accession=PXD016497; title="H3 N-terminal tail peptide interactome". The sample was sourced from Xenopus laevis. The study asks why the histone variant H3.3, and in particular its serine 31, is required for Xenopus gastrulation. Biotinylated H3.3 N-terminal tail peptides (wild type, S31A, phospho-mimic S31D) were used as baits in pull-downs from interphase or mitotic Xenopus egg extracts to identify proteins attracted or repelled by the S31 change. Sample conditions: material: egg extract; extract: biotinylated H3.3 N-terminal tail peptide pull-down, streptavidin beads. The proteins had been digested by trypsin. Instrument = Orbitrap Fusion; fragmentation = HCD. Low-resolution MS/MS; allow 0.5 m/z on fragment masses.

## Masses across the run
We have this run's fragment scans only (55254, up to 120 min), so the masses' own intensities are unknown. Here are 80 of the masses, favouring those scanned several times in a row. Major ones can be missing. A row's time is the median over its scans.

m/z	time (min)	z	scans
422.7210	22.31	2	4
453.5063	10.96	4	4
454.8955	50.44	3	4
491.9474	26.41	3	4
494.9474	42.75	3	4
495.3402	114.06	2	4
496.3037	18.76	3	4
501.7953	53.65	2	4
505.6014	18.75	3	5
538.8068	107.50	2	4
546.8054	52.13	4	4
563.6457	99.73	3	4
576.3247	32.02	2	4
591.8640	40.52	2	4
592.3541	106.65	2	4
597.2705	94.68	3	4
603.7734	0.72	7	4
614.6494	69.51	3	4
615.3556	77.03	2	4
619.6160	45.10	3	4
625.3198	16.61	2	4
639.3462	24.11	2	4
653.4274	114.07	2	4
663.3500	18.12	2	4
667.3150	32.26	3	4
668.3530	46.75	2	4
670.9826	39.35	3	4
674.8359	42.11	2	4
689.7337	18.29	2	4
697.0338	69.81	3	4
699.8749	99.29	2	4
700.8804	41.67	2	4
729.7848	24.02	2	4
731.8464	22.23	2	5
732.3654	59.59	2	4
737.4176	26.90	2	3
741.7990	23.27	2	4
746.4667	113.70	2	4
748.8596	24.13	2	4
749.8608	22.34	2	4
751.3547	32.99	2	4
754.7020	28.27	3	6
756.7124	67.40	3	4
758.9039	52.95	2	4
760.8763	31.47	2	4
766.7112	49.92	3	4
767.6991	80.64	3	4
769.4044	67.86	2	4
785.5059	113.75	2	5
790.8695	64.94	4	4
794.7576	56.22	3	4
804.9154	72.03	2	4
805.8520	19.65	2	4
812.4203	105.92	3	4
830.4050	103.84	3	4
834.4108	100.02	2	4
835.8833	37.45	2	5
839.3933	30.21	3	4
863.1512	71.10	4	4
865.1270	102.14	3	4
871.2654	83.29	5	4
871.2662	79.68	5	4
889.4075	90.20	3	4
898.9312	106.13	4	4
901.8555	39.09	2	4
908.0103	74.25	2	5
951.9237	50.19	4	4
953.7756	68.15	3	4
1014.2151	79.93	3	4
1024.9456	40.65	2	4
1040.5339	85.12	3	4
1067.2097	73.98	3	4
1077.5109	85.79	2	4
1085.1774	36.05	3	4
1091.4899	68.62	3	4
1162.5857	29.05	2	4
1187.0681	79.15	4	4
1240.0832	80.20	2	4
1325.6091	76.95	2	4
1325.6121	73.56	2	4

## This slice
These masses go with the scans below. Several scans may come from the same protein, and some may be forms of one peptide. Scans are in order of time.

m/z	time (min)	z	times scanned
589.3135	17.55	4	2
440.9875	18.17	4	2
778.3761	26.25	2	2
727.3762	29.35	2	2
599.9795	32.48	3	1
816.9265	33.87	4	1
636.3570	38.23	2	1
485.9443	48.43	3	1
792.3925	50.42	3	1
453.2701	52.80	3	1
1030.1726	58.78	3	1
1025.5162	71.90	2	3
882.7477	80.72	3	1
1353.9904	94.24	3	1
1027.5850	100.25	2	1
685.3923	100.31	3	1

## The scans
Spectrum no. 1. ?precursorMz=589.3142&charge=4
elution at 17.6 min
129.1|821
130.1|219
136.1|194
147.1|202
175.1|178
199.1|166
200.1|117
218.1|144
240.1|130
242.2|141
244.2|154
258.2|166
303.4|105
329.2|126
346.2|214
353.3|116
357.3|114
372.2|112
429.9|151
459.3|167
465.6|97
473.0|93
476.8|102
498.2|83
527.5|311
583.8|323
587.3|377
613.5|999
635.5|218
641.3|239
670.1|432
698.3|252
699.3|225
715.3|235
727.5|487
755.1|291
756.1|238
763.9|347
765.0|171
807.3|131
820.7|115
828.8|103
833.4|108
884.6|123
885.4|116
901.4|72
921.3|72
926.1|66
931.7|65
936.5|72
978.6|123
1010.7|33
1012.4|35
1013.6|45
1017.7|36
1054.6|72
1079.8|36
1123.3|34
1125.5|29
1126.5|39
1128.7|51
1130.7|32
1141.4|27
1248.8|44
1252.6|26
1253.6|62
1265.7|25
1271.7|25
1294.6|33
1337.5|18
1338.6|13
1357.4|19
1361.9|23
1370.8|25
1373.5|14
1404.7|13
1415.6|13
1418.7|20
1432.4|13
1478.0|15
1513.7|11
Peak labels:
147.1: y1
218.1: y2
346.2: y3
459.3: y4
587.3: y5
715.3: y6
641.3: b5
1012.4: b8
635.5: b10^2
763.9: b12^2
820.7: b13^2
884.6: b14^2
129.1: y1-H2O
329.2: y3-NH3
698.3: y6-NH3
1252.6: b10-NH3
199.1: a2
Candidates:
1) ILREENEKQEQELQQLQAK | 0.99
Source protein: Nucleoprotein TPR (tpr, Q5EE04)

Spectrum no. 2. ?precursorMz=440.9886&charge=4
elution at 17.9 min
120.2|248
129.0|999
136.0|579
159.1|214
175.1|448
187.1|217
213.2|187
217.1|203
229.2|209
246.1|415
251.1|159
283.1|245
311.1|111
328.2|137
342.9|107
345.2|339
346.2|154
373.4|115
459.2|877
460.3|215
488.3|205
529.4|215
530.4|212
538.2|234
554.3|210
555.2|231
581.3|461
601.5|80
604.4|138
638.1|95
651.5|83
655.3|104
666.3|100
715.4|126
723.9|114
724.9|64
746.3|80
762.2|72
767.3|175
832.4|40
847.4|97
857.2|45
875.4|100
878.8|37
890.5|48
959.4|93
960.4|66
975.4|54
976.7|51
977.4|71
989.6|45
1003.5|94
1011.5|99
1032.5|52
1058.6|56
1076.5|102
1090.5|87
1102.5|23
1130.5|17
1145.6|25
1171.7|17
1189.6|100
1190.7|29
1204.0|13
Peak labels:
175.1: y1
246.1: y2
345.2: y3
459.2: y4
723.9: y12^2
187.1: b2
283.1: b7^3
975.4: b8
488.3: b8^2
1076.5: b9
1189.6: b10
229.2: y2-NH3
328.2: y3-NH3
1058.6: b9-H2O
159.1: a2
460.3: y4+i
1190.7: b10+i
Candidates:
1) VSKEMDRETLINVAR | 0.99
Source protein: T-complex protein 1 subunit zeta (cct6a.L, A0A1L8HG76)

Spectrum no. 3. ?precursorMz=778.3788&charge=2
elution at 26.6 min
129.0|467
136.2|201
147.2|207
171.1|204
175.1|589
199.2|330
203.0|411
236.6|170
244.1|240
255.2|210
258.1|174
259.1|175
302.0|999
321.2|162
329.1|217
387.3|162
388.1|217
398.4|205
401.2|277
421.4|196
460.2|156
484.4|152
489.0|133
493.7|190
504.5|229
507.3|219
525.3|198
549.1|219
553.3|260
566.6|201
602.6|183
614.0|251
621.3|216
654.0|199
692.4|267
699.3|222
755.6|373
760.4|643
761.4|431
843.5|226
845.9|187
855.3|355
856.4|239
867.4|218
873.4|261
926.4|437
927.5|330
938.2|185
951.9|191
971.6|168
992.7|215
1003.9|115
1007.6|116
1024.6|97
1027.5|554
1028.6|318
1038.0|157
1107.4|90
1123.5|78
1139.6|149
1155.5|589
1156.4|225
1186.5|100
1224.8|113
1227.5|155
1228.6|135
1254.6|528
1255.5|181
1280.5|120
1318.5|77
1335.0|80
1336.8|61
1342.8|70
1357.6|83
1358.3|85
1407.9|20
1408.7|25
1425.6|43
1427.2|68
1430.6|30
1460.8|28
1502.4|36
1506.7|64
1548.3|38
Peak labels:
507.3: y5
621.3: y6
692.4: y7
855.3: y8
926.4: y9
1027.5: y10
1155.5: y11
1254.6: y12
203.0: b2
302.0: b3
401.2: b4
1280.5: b13
258.1: y2-H2O
259.1: y2-NH3
1336.8: y13-NH3
175.1: y1 or a2
136.2: Imm-Y
856.4: y8+i
927.5: y9+i
1028.6: y10+i
1156.4: y11+i
1255.5: y12+i
Candidates:
1) MAVVQTAYANGSSTR | 0.99
Source protein: Phosphoacetylglucosamine mutase (pgm3.L, A0A8J0VDC1)

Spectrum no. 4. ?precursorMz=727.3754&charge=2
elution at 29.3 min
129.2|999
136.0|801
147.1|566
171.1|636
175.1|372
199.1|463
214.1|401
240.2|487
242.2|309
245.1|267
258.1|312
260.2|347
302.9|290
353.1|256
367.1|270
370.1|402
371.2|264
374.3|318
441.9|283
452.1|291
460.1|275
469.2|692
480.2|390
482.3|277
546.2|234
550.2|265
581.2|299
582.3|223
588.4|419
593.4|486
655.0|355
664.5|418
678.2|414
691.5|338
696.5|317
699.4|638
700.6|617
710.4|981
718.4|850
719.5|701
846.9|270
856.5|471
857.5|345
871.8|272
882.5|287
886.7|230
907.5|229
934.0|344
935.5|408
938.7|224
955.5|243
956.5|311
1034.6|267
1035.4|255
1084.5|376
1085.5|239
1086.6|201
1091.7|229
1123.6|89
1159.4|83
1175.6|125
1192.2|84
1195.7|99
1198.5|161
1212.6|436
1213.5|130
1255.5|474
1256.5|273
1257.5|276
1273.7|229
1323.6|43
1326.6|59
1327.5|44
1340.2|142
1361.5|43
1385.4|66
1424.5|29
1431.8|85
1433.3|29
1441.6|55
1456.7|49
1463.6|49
Peak labels:
147.1: y1
856.5: y6
955.5: y7
1084.5: y8
1212.6: y9
242.2: b2
370.1: b3
129.2: y1-H2O
1195.7: y9-NH3
353.1: b3-NH3
482.3: b4-NH3
581.2: b5-NH3
214.1: a2
718.4: p-H2O^2
136.0: Imm-Y
1085.5: y8+i
1213.5: y9+i
Candidates:
1) QLQEVFENYRK | 0.99
Source protein: Nucleoprotein TPR (tpr, Q5EE04)

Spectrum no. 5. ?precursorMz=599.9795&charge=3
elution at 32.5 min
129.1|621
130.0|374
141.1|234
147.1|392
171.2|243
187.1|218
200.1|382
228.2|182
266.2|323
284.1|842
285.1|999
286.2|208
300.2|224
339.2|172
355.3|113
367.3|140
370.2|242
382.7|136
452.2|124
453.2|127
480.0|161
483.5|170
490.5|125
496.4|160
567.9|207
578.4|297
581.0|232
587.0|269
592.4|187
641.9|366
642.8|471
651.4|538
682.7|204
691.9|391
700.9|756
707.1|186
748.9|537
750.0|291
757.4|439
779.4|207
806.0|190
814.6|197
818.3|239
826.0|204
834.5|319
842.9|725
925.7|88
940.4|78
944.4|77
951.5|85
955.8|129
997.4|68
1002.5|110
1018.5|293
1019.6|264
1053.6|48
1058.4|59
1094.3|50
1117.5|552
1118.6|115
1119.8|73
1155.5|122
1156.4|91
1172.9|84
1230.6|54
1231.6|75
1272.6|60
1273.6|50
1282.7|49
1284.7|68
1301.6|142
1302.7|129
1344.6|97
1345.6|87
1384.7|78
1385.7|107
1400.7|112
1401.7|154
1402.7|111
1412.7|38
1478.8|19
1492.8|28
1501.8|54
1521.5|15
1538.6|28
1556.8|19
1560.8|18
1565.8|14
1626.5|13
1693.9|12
Peak labels:
147.1: y1
284.1: y2
200.1: y3^2
944.4: y7
1058.4: y8
587.0: y9^2
1301.6: y10
651.4: y10^2
1400.7: y11
700.9: y11^2
757.4: y12^2
814.6: y13^2
842.9: y14^2
171.2: b2
285.1: b3
129.1: y1-H2O
266.2: y2-H2O
1284.7: y10-NH3
483.5: b9-H2O^2
370.2: a4
1302.7: y10+i
Candidates:
1) LGNLVENNERIFDHK | 0.99
Source protein: Eukaryotic translation initiation factor 3 subunit C (eif3c, Q4QR58)

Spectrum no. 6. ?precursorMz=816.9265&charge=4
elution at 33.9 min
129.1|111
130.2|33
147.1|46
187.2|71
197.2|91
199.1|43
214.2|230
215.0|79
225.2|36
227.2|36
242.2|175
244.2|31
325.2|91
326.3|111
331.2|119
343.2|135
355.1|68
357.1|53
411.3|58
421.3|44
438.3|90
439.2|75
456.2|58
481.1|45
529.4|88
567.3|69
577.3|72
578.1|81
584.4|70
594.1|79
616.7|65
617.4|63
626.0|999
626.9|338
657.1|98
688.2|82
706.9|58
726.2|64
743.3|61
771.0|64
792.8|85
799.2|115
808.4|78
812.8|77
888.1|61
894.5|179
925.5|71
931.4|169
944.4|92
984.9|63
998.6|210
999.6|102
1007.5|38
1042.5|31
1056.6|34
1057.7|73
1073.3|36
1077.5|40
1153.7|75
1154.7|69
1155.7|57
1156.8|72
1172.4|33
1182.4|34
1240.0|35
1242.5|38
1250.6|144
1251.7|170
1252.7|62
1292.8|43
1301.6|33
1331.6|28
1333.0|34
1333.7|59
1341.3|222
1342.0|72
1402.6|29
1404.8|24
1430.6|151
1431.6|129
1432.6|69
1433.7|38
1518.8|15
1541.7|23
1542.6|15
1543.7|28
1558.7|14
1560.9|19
Peak labels:
147.1: y1
331.2: y3
529.4: y5
1056.6: y10
1153.7: y11
1250.6: y12
626.0: y12^2
894.5: y27^3
1404.8: y28^2
242.2: b2
343.2: b3
456.2: b4
584.4: b5
129.1: y1-H2O
225.2: b2-NH3
325.2: b3-H2O
438.3: b4-H2O
567.3: b5-NH3
998.6: b20-H2O^2
214.2: a2
1154.7: y11+i
Candidates:
1) QITLQPTTAAGERGSANTSEPPTANIKPTPSK via the M+1 peak | 0.85
Source protein: Nucleoprotein TPR (tpr, Q5EE04)

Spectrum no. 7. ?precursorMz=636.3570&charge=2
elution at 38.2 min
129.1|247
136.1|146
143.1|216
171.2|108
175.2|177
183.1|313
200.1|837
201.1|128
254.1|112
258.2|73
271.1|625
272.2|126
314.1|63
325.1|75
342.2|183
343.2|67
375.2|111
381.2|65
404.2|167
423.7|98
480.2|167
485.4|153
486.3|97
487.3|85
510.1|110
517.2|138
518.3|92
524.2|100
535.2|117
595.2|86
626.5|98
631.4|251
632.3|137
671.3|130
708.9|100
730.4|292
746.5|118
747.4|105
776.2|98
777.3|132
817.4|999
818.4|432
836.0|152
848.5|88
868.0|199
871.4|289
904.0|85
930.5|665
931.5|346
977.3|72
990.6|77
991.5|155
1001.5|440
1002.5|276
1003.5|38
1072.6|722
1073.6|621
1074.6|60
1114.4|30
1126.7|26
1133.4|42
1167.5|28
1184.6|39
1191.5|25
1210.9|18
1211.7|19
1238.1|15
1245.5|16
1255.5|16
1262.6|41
Peak labels:
175.2: y1
404.2: y4
517.2: y5
631.4: y6
730.4: y7
817.4: y8
930.5: y9
1001.5: y10
1072.6: y11
200.1: b2
271.1: b3
342.2: b4
183.1: b2-NH3
254.1: b3-NH3
325.1: b4-NH3
524.2: b6-H2O
314.1: a4
632.3: y6+i
818.4: y8+i
931.5: y9+i
1002.5: y10+i
1073.6: y11+i
Candidates:
1) AQAALSVNISAAR | 0.99
Source protein: T-complex protein 1 subunit zeta (cct6a.L, A0A1L8HG76)

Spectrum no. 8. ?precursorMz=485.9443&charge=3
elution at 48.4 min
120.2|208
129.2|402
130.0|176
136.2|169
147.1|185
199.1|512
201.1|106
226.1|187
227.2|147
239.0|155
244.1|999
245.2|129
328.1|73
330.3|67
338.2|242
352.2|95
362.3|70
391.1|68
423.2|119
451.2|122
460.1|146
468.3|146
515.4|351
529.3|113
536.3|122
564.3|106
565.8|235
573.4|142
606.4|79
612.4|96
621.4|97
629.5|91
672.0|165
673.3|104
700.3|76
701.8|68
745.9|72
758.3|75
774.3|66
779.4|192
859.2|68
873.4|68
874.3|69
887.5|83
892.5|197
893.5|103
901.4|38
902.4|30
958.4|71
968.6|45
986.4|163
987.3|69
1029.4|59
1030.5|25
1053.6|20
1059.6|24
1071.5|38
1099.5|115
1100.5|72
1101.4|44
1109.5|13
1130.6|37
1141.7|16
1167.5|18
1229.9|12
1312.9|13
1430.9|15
Peak labels:
147.1: y1
244.1: y2
529.3: y5
779.4: y7
892.5: y8
1029.4: y9
515.4: y9^2
1130.6: y10
565.8: y10^2
672.0: y12^2
564.3: b5
1099.5: b10
129.2: y1-H2O
226.1: y2-H2O
606.4: y11-H2O^2
330.3: b6-H2O^2
199.1: a2
536.3: a5
136.2: Imm-Y
893.5: y8+i
1030.5: y9+i
1100.5: b10+i
Candidates:
1) ILVTHLSYDGIPK | 0.99
Source protein: Sulfotransferase (LOC443682, Q6GN52)

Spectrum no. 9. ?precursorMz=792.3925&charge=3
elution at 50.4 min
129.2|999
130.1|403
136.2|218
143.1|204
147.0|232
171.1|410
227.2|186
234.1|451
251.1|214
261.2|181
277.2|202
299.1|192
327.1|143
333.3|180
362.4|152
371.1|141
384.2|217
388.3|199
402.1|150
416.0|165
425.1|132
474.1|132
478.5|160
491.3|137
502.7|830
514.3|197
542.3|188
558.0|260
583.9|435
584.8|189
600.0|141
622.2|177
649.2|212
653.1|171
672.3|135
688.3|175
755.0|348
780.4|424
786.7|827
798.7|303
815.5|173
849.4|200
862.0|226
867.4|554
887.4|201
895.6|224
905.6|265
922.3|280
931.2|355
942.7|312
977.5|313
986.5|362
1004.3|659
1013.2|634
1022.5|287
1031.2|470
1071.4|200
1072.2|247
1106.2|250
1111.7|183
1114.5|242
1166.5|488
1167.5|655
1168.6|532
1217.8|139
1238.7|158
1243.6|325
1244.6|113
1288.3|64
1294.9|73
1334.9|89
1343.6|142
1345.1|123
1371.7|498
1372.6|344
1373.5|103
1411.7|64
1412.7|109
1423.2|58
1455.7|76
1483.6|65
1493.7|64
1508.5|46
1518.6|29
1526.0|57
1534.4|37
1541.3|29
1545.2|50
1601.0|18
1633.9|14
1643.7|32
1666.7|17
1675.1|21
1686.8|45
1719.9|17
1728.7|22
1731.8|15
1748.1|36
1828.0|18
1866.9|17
Peak labels:
147.0: y1
234.1: y2
333.3: y3
491.3: y5
649.2: y7
780.4: y8
867.4: y9
1004.3: y10
502.7: y10^2
688.3: y14^2
931.2: y18^2
1031.2: y20^2
402.1: b4
887.4: b8
1243.6: b12
622.2: b12^2
1371.7: b13
755.0: b14^2
798.7: b15^2
942.7: b18^2
986.5: b19^2
1071.4: b21^2
474.1: y5-NH3
849.4: y9-H2O
384.2: b4-H2O
905.6: b17-H2O^2
1866.9: b18-H2O
977.5: b19-H2O^2
1106.2: b22-H2O^2
1114.5: y11-H2O or y22-H2O^2
786.7: p-H2O^3
1244.6: b12+i
1372.6: b13+i
Candidates:
1) (+42.01)-SGQSITDRITAAQHSMTGSAVSK | 0.99
Source protein: Phosphatidylinositol-binding clathrin assembly protein (picalm.S, A0A8J1MG83)

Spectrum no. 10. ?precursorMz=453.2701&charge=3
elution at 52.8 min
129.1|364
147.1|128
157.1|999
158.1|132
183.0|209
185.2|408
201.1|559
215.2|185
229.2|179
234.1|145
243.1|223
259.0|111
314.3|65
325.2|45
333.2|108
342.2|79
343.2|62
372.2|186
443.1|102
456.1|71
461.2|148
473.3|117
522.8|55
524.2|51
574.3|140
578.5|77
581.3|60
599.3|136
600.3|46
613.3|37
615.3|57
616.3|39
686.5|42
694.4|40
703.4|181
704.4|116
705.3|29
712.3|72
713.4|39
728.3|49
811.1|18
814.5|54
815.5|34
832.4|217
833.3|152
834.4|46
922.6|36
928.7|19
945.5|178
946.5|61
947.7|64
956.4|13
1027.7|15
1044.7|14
Peak labels:
147.1: y1
234.1: y2
333.2: y3
461.2: y4
574.3: y5
703.4: y6
832.4: y7
945.5: y8
473.3: y8^2
1044.7: y9
522.8: y9^2
185.2: b2
314.3: b3
129.1: y1-H2O
686.5: y6-NH3
814.5: y7-H2O
157.1: a2
815.5: y7-H2O+i
946.5: y8+i
Candidates:
1) ALEVLEEIKVSK | 0.99
Source protein: T-complex protein 1 subunit zeta (cct6a.L, A0A1L8HG76)

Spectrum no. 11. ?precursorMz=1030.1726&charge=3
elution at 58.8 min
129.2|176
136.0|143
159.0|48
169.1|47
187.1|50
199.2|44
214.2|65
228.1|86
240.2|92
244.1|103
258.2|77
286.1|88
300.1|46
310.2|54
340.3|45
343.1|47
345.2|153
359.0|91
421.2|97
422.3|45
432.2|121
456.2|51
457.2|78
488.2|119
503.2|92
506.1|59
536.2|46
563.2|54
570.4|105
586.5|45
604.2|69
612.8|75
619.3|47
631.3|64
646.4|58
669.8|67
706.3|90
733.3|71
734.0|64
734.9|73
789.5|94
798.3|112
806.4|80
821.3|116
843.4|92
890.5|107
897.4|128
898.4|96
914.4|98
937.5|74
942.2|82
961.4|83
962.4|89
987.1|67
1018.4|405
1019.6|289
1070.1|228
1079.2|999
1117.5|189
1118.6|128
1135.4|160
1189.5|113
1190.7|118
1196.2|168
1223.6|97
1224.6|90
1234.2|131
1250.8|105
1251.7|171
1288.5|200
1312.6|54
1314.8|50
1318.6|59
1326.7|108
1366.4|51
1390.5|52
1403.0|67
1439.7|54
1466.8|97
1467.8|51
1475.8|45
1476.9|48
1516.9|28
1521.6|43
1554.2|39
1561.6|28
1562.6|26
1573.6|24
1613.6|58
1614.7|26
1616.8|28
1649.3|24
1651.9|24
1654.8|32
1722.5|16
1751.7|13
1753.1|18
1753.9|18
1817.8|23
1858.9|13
Peak labels:
345.2: y3
432.2: y4
503.2: y5
631.3: y6
789.5: y8
890.5: y9
961.4: y10
1018.4: y11
1117.5: y12
1475.8: y16
1751.7: y18
187.1: b2
798.3: b8
897.4: b9
1223.6: b12
1466.8: b14
1613.6: b15
169.1: b2-H2O
300.1: b3-H2O
159.0: a2
1019.6: y11+i
1118.6: y12+i
1224.6: b12+i
1467.8: b14+i
1476.9: y16+i
1614.7: b15+i
Candidates:
1) VSMASHNAVLNVNEFGTEAVGATSAQASPTK | 0.99
Source protein: Serine protease inhibitor A6 (serpina6, Q00387)

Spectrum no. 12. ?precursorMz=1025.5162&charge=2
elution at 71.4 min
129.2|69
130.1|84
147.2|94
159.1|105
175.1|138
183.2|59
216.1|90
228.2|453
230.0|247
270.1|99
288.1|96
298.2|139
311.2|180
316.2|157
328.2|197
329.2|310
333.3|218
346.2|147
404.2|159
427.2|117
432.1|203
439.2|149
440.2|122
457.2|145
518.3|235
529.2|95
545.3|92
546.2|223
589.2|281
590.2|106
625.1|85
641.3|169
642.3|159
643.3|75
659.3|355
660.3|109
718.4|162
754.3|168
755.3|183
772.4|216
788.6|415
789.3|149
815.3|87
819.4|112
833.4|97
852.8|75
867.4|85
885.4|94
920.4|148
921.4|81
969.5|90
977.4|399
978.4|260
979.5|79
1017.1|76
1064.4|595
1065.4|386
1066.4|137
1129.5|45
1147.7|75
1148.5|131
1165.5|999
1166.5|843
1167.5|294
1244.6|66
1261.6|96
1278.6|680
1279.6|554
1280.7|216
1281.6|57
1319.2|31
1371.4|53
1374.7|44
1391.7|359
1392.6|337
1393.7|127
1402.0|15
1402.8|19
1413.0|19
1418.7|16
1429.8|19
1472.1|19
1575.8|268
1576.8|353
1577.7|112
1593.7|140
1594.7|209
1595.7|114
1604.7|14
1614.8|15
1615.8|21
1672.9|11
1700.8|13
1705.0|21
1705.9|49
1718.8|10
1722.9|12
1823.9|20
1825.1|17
Peak labels: none
Candidates: no confident match

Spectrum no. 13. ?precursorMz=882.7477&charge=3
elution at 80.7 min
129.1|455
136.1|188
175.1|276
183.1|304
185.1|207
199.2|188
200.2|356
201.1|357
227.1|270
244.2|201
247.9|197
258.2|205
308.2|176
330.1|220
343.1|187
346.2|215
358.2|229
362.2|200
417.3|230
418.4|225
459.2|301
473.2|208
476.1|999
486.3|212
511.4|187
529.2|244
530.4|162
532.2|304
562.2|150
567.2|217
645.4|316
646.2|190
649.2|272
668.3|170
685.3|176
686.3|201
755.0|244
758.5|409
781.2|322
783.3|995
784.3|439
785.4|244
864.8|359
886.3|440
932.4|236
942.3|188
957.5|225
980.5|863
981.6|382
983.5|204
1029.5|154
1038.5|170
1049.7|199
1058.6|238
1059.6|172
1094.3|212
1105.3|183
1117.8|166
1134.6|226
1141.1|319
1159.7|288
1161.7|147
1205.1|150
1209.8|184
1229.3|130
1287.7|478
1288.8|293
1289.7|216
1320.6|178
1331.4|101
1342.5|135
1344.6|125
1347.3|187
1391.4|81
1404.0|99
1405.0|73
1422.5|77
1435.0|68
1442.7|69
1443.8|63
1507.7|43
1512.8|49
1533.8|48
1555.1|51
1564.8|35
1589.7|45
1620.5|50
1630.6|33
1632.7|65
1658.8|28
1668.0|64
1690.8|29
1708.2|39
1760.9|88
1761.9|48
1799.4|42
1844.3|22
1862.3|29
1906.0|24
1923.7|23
Peak labels:
346.2: y3
417.3: y4
532.2: y5
645.4: y6
758.5: y7
957.5: y9
1058.6: y10
1159.7: y11
1760.9: y16
200.2: b2
529.2: b5
886.3: b8
983.5: b9
129.1: y1-H2O
258.2: y2-NH3
183.1: b2-NH3
136.1: Imm-Y
1761.9: y16+i
Candidates:
1) AQEAEPEMPPYDETTQALIDAAQK | 0.99
Source protein: Glucosidase 2 subunit beta (prkcsh.S, Q6GLZ2)

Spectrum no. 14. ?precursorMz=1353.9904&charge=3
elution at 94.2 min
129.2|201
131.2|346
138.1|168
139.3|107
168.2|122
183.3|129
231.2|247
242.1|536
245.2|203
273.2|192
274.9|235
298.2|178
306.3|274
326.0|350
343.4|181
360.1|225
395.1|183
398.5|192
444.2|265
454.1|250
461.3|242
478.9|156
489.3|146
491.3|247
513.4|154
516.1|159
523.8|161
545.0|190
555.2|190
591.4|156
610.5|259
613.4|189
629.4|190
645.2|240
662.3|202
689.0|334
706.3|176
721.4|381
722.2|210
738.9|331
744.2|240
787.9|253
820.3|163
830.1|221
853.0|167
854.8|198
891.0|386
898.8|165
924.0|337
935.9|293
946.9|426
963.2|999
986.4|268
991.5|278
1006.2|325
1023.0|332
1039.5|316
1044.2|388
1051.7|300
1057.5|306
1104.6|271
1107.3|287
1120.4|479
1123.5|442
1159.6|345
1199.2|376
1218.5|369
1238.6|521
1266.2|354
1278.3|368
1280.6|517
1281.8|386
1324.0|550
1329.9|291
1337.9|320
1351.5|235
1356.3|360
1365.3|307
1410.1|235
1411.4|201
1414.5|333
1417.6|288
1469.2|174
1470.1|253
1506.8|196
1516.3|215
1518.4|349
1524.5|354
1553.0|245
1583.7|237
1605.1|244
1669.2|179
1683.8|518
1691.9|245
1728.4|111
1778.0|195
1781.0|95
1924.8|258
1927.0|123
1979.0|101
Peak labels:
138.1: y2^2
461.3: y4
231.2: y4^2
1039.5: y8
1280.6: y11
1583.7: y14
1924.8: y17
963.2: y17^2
1469.2: y27^2
1605.1: y30^2
1669.2: y31^2
242.1: b2
1123.5: b10
1238.6: b23^2
1218.5: b11-H2O
444.2: y4-NH3 or a4
1281.8: y11+i
Candidates:
1) LQTEYSESGQLIGVDLNTGEPMISSEAGIWDNYSVKK via the M+1 peak | 0.55
2) LQTEYSESGQLIGVDLN(+0.98)TGEPMISSEAGIWDNYSVKK | 0.35
Source protein: a variant or close relative of T-complex protein 1 subunit zeta (cct6a.L, A0A1L8HG76)

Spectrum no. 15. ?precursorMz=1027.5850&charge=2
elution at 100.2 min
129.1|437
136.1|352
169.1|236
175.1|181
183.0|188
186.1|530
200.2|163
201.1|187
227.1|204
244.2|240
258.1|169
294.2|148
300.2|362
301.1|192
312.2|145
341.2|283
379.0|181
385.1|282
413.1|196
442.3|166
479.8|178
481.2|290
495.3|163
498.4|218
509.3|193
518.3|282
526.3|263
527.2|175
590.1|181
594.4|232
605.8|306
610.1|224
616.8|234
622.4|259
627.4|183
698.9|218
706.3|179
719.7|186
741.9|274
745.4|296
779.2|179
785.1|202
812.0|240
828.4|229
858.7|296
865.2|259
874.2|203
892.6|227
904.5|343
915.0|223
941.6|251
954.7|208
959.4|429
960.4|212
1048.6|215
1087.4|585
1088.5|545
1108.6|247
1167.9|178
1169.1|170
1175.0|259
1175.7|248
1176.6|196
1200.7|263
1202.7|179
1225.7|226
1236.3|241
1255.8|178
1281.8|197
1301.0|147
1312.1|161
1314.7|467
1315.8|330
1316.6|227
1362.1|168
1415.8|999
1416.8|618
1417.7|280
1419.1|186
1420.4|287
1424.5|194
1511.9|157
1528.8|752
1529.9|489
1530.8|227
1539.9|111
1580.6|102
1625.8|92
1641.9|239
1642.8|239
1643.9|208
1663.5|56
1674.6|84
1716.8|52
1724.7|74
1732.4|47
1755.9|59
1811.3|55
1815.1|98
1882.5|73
Peak labels:
175.1: y1
518.3: y4
745.4: y6
959.4: y8
1087.4: y9
1200.7: y10
1314.7: y11
1415.8: y12
1528.8: y13
1641.9: y14
186.1: b2
300.2: b3
413.1: b4
526.3: b5
941.6: y8-H2O
169.1: b2-NH3
509.3: b5-NH3
622.4: b6-NH3
385.1: a4
498.4: a5
960.4: y8+i
1315.8: y11+i
1416.8: y12+i
1529.9: y13+i
1642.8: y14+i
Candidates:
1) GQNLLLTNLQTIQVTLER | 0.99
Source protein: Nucleoprotein TPR (tpr, Q5EE04)

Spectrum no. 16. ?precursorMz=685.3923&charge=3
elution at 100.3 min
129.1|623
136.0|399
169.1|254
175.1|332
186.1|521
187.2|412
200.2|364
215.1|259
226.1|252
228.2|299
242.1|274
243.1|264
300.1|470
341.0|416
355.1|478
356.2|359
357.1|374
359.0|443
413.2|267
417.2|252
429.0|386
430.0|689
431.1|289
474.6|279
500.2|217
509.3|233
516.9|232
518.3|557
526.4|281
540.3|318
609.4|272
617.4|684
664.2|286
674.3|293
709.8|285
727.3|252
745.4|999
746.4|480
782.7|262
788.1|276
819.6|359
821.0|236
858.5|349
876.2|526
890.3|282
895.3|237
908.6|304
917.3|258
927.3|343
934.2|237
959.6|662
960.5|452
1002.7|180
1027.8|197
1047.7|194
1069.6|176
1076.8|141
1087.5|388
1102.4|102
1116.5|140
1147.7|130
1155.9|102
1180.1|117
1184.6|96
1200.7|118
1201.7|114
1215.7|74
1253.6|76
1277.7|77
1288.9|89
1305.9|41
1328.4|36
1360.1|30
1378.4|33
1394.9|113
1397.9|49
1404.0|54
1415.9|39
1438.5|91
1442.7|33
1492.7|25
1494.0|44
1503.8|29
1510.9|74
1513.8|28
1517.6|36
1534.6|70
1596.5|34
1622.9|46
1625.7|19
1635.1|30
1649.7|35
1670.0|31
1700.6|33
The same neutral mass as scan 15, at another charge and at about the same time. Shared peaks include scan 15's b5, y1, y4, y6, y8, y9, y10 and y12.
Peak labels:
175.1: y1
417.2: y3
518.3: y4
617.4: y5
745.4: y6
858.5: y7
430.0: y7^2
959.6: y8
1087.5: y9
1200.7: y10
1415.9: y12
186.1: b2
300.1: b3
413.2: b4
526.4: b5
819.6: b15^2
876.2: b16^2
500.2: y4-H2O
727.3: y6-H2O
1510.9: y13-H2O
169.1: b2-NH3
509.3: b5-NH3
746.4: y6+i
960.5: y8+i
Candidates:
1) GQNLLLTNLQTIQVTLER | 0.99
Source protein: Nucleoprotein TPR (tpr, Q5EE04)

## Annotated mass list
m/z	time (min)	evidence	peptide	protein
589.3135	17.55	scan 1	ILREENEKQEQELQQLQAK	tpr
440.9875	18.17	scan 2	VSKEMDRETLINVAR	cct6a.L
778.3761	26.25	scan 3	MAVVQTAYANGSSTR	pgm3.L
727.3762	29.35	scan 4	QLQEVFENYRK	tpr
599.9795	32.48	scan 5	LGNLVENNERIFDHK	eif3c
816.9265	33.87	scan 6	QITLQPTTAAGERGSANTSEPPTANIKPTPSK via the M+1 peak	tpr
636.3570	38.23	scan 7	AQAALSVNISAAR	cct6a.L
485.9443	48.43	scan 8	ILVTHLSYDGIPK	Sulfotransferase (Q6GN52)
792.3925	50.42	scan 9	(+42.01)-SGQSITDRITAAQHSMTGSAVSK	picalm.S
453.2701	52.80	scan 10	ALEVLEEIKVSK	cct6a.L
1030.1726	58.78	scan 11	VSMASHNAVLNVNEFGTEAVGATSAQASPTK	serpina6
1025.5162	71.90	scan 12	unlabelled	-
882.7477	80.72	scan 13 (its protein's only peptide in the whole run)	AQEAEPEMPPYDETTQALIDAAQK	prkcsh.S (rests on one peptide)
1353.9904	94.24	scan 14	LQTEYSESGQLIGVDLNTGEPMISSEAGIWDNYSVKK via the M+1 peak (uncertain)	a variant or close relative of cct6a.L
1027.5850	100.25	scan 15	GQNLLLTNLQTIQVTLER	tpr
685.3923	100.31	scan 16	GQNLLLTNLQTIQVTLER	tpr

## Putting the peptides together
- Scans 1, 4, 6, 15 and 16: 4 peptides of Nucleoprotein TPR (tpr, Q5EE04). These scans cover residues 348-358, 485-502, 950-968 and 1314-1345 of its 1997 residues.
- Scans 2, 7, 10 and 14: 4 peptides of T-complex protein 1 subunit zeta (cct6a.L, A0A1L8HG76) or of its close relatives.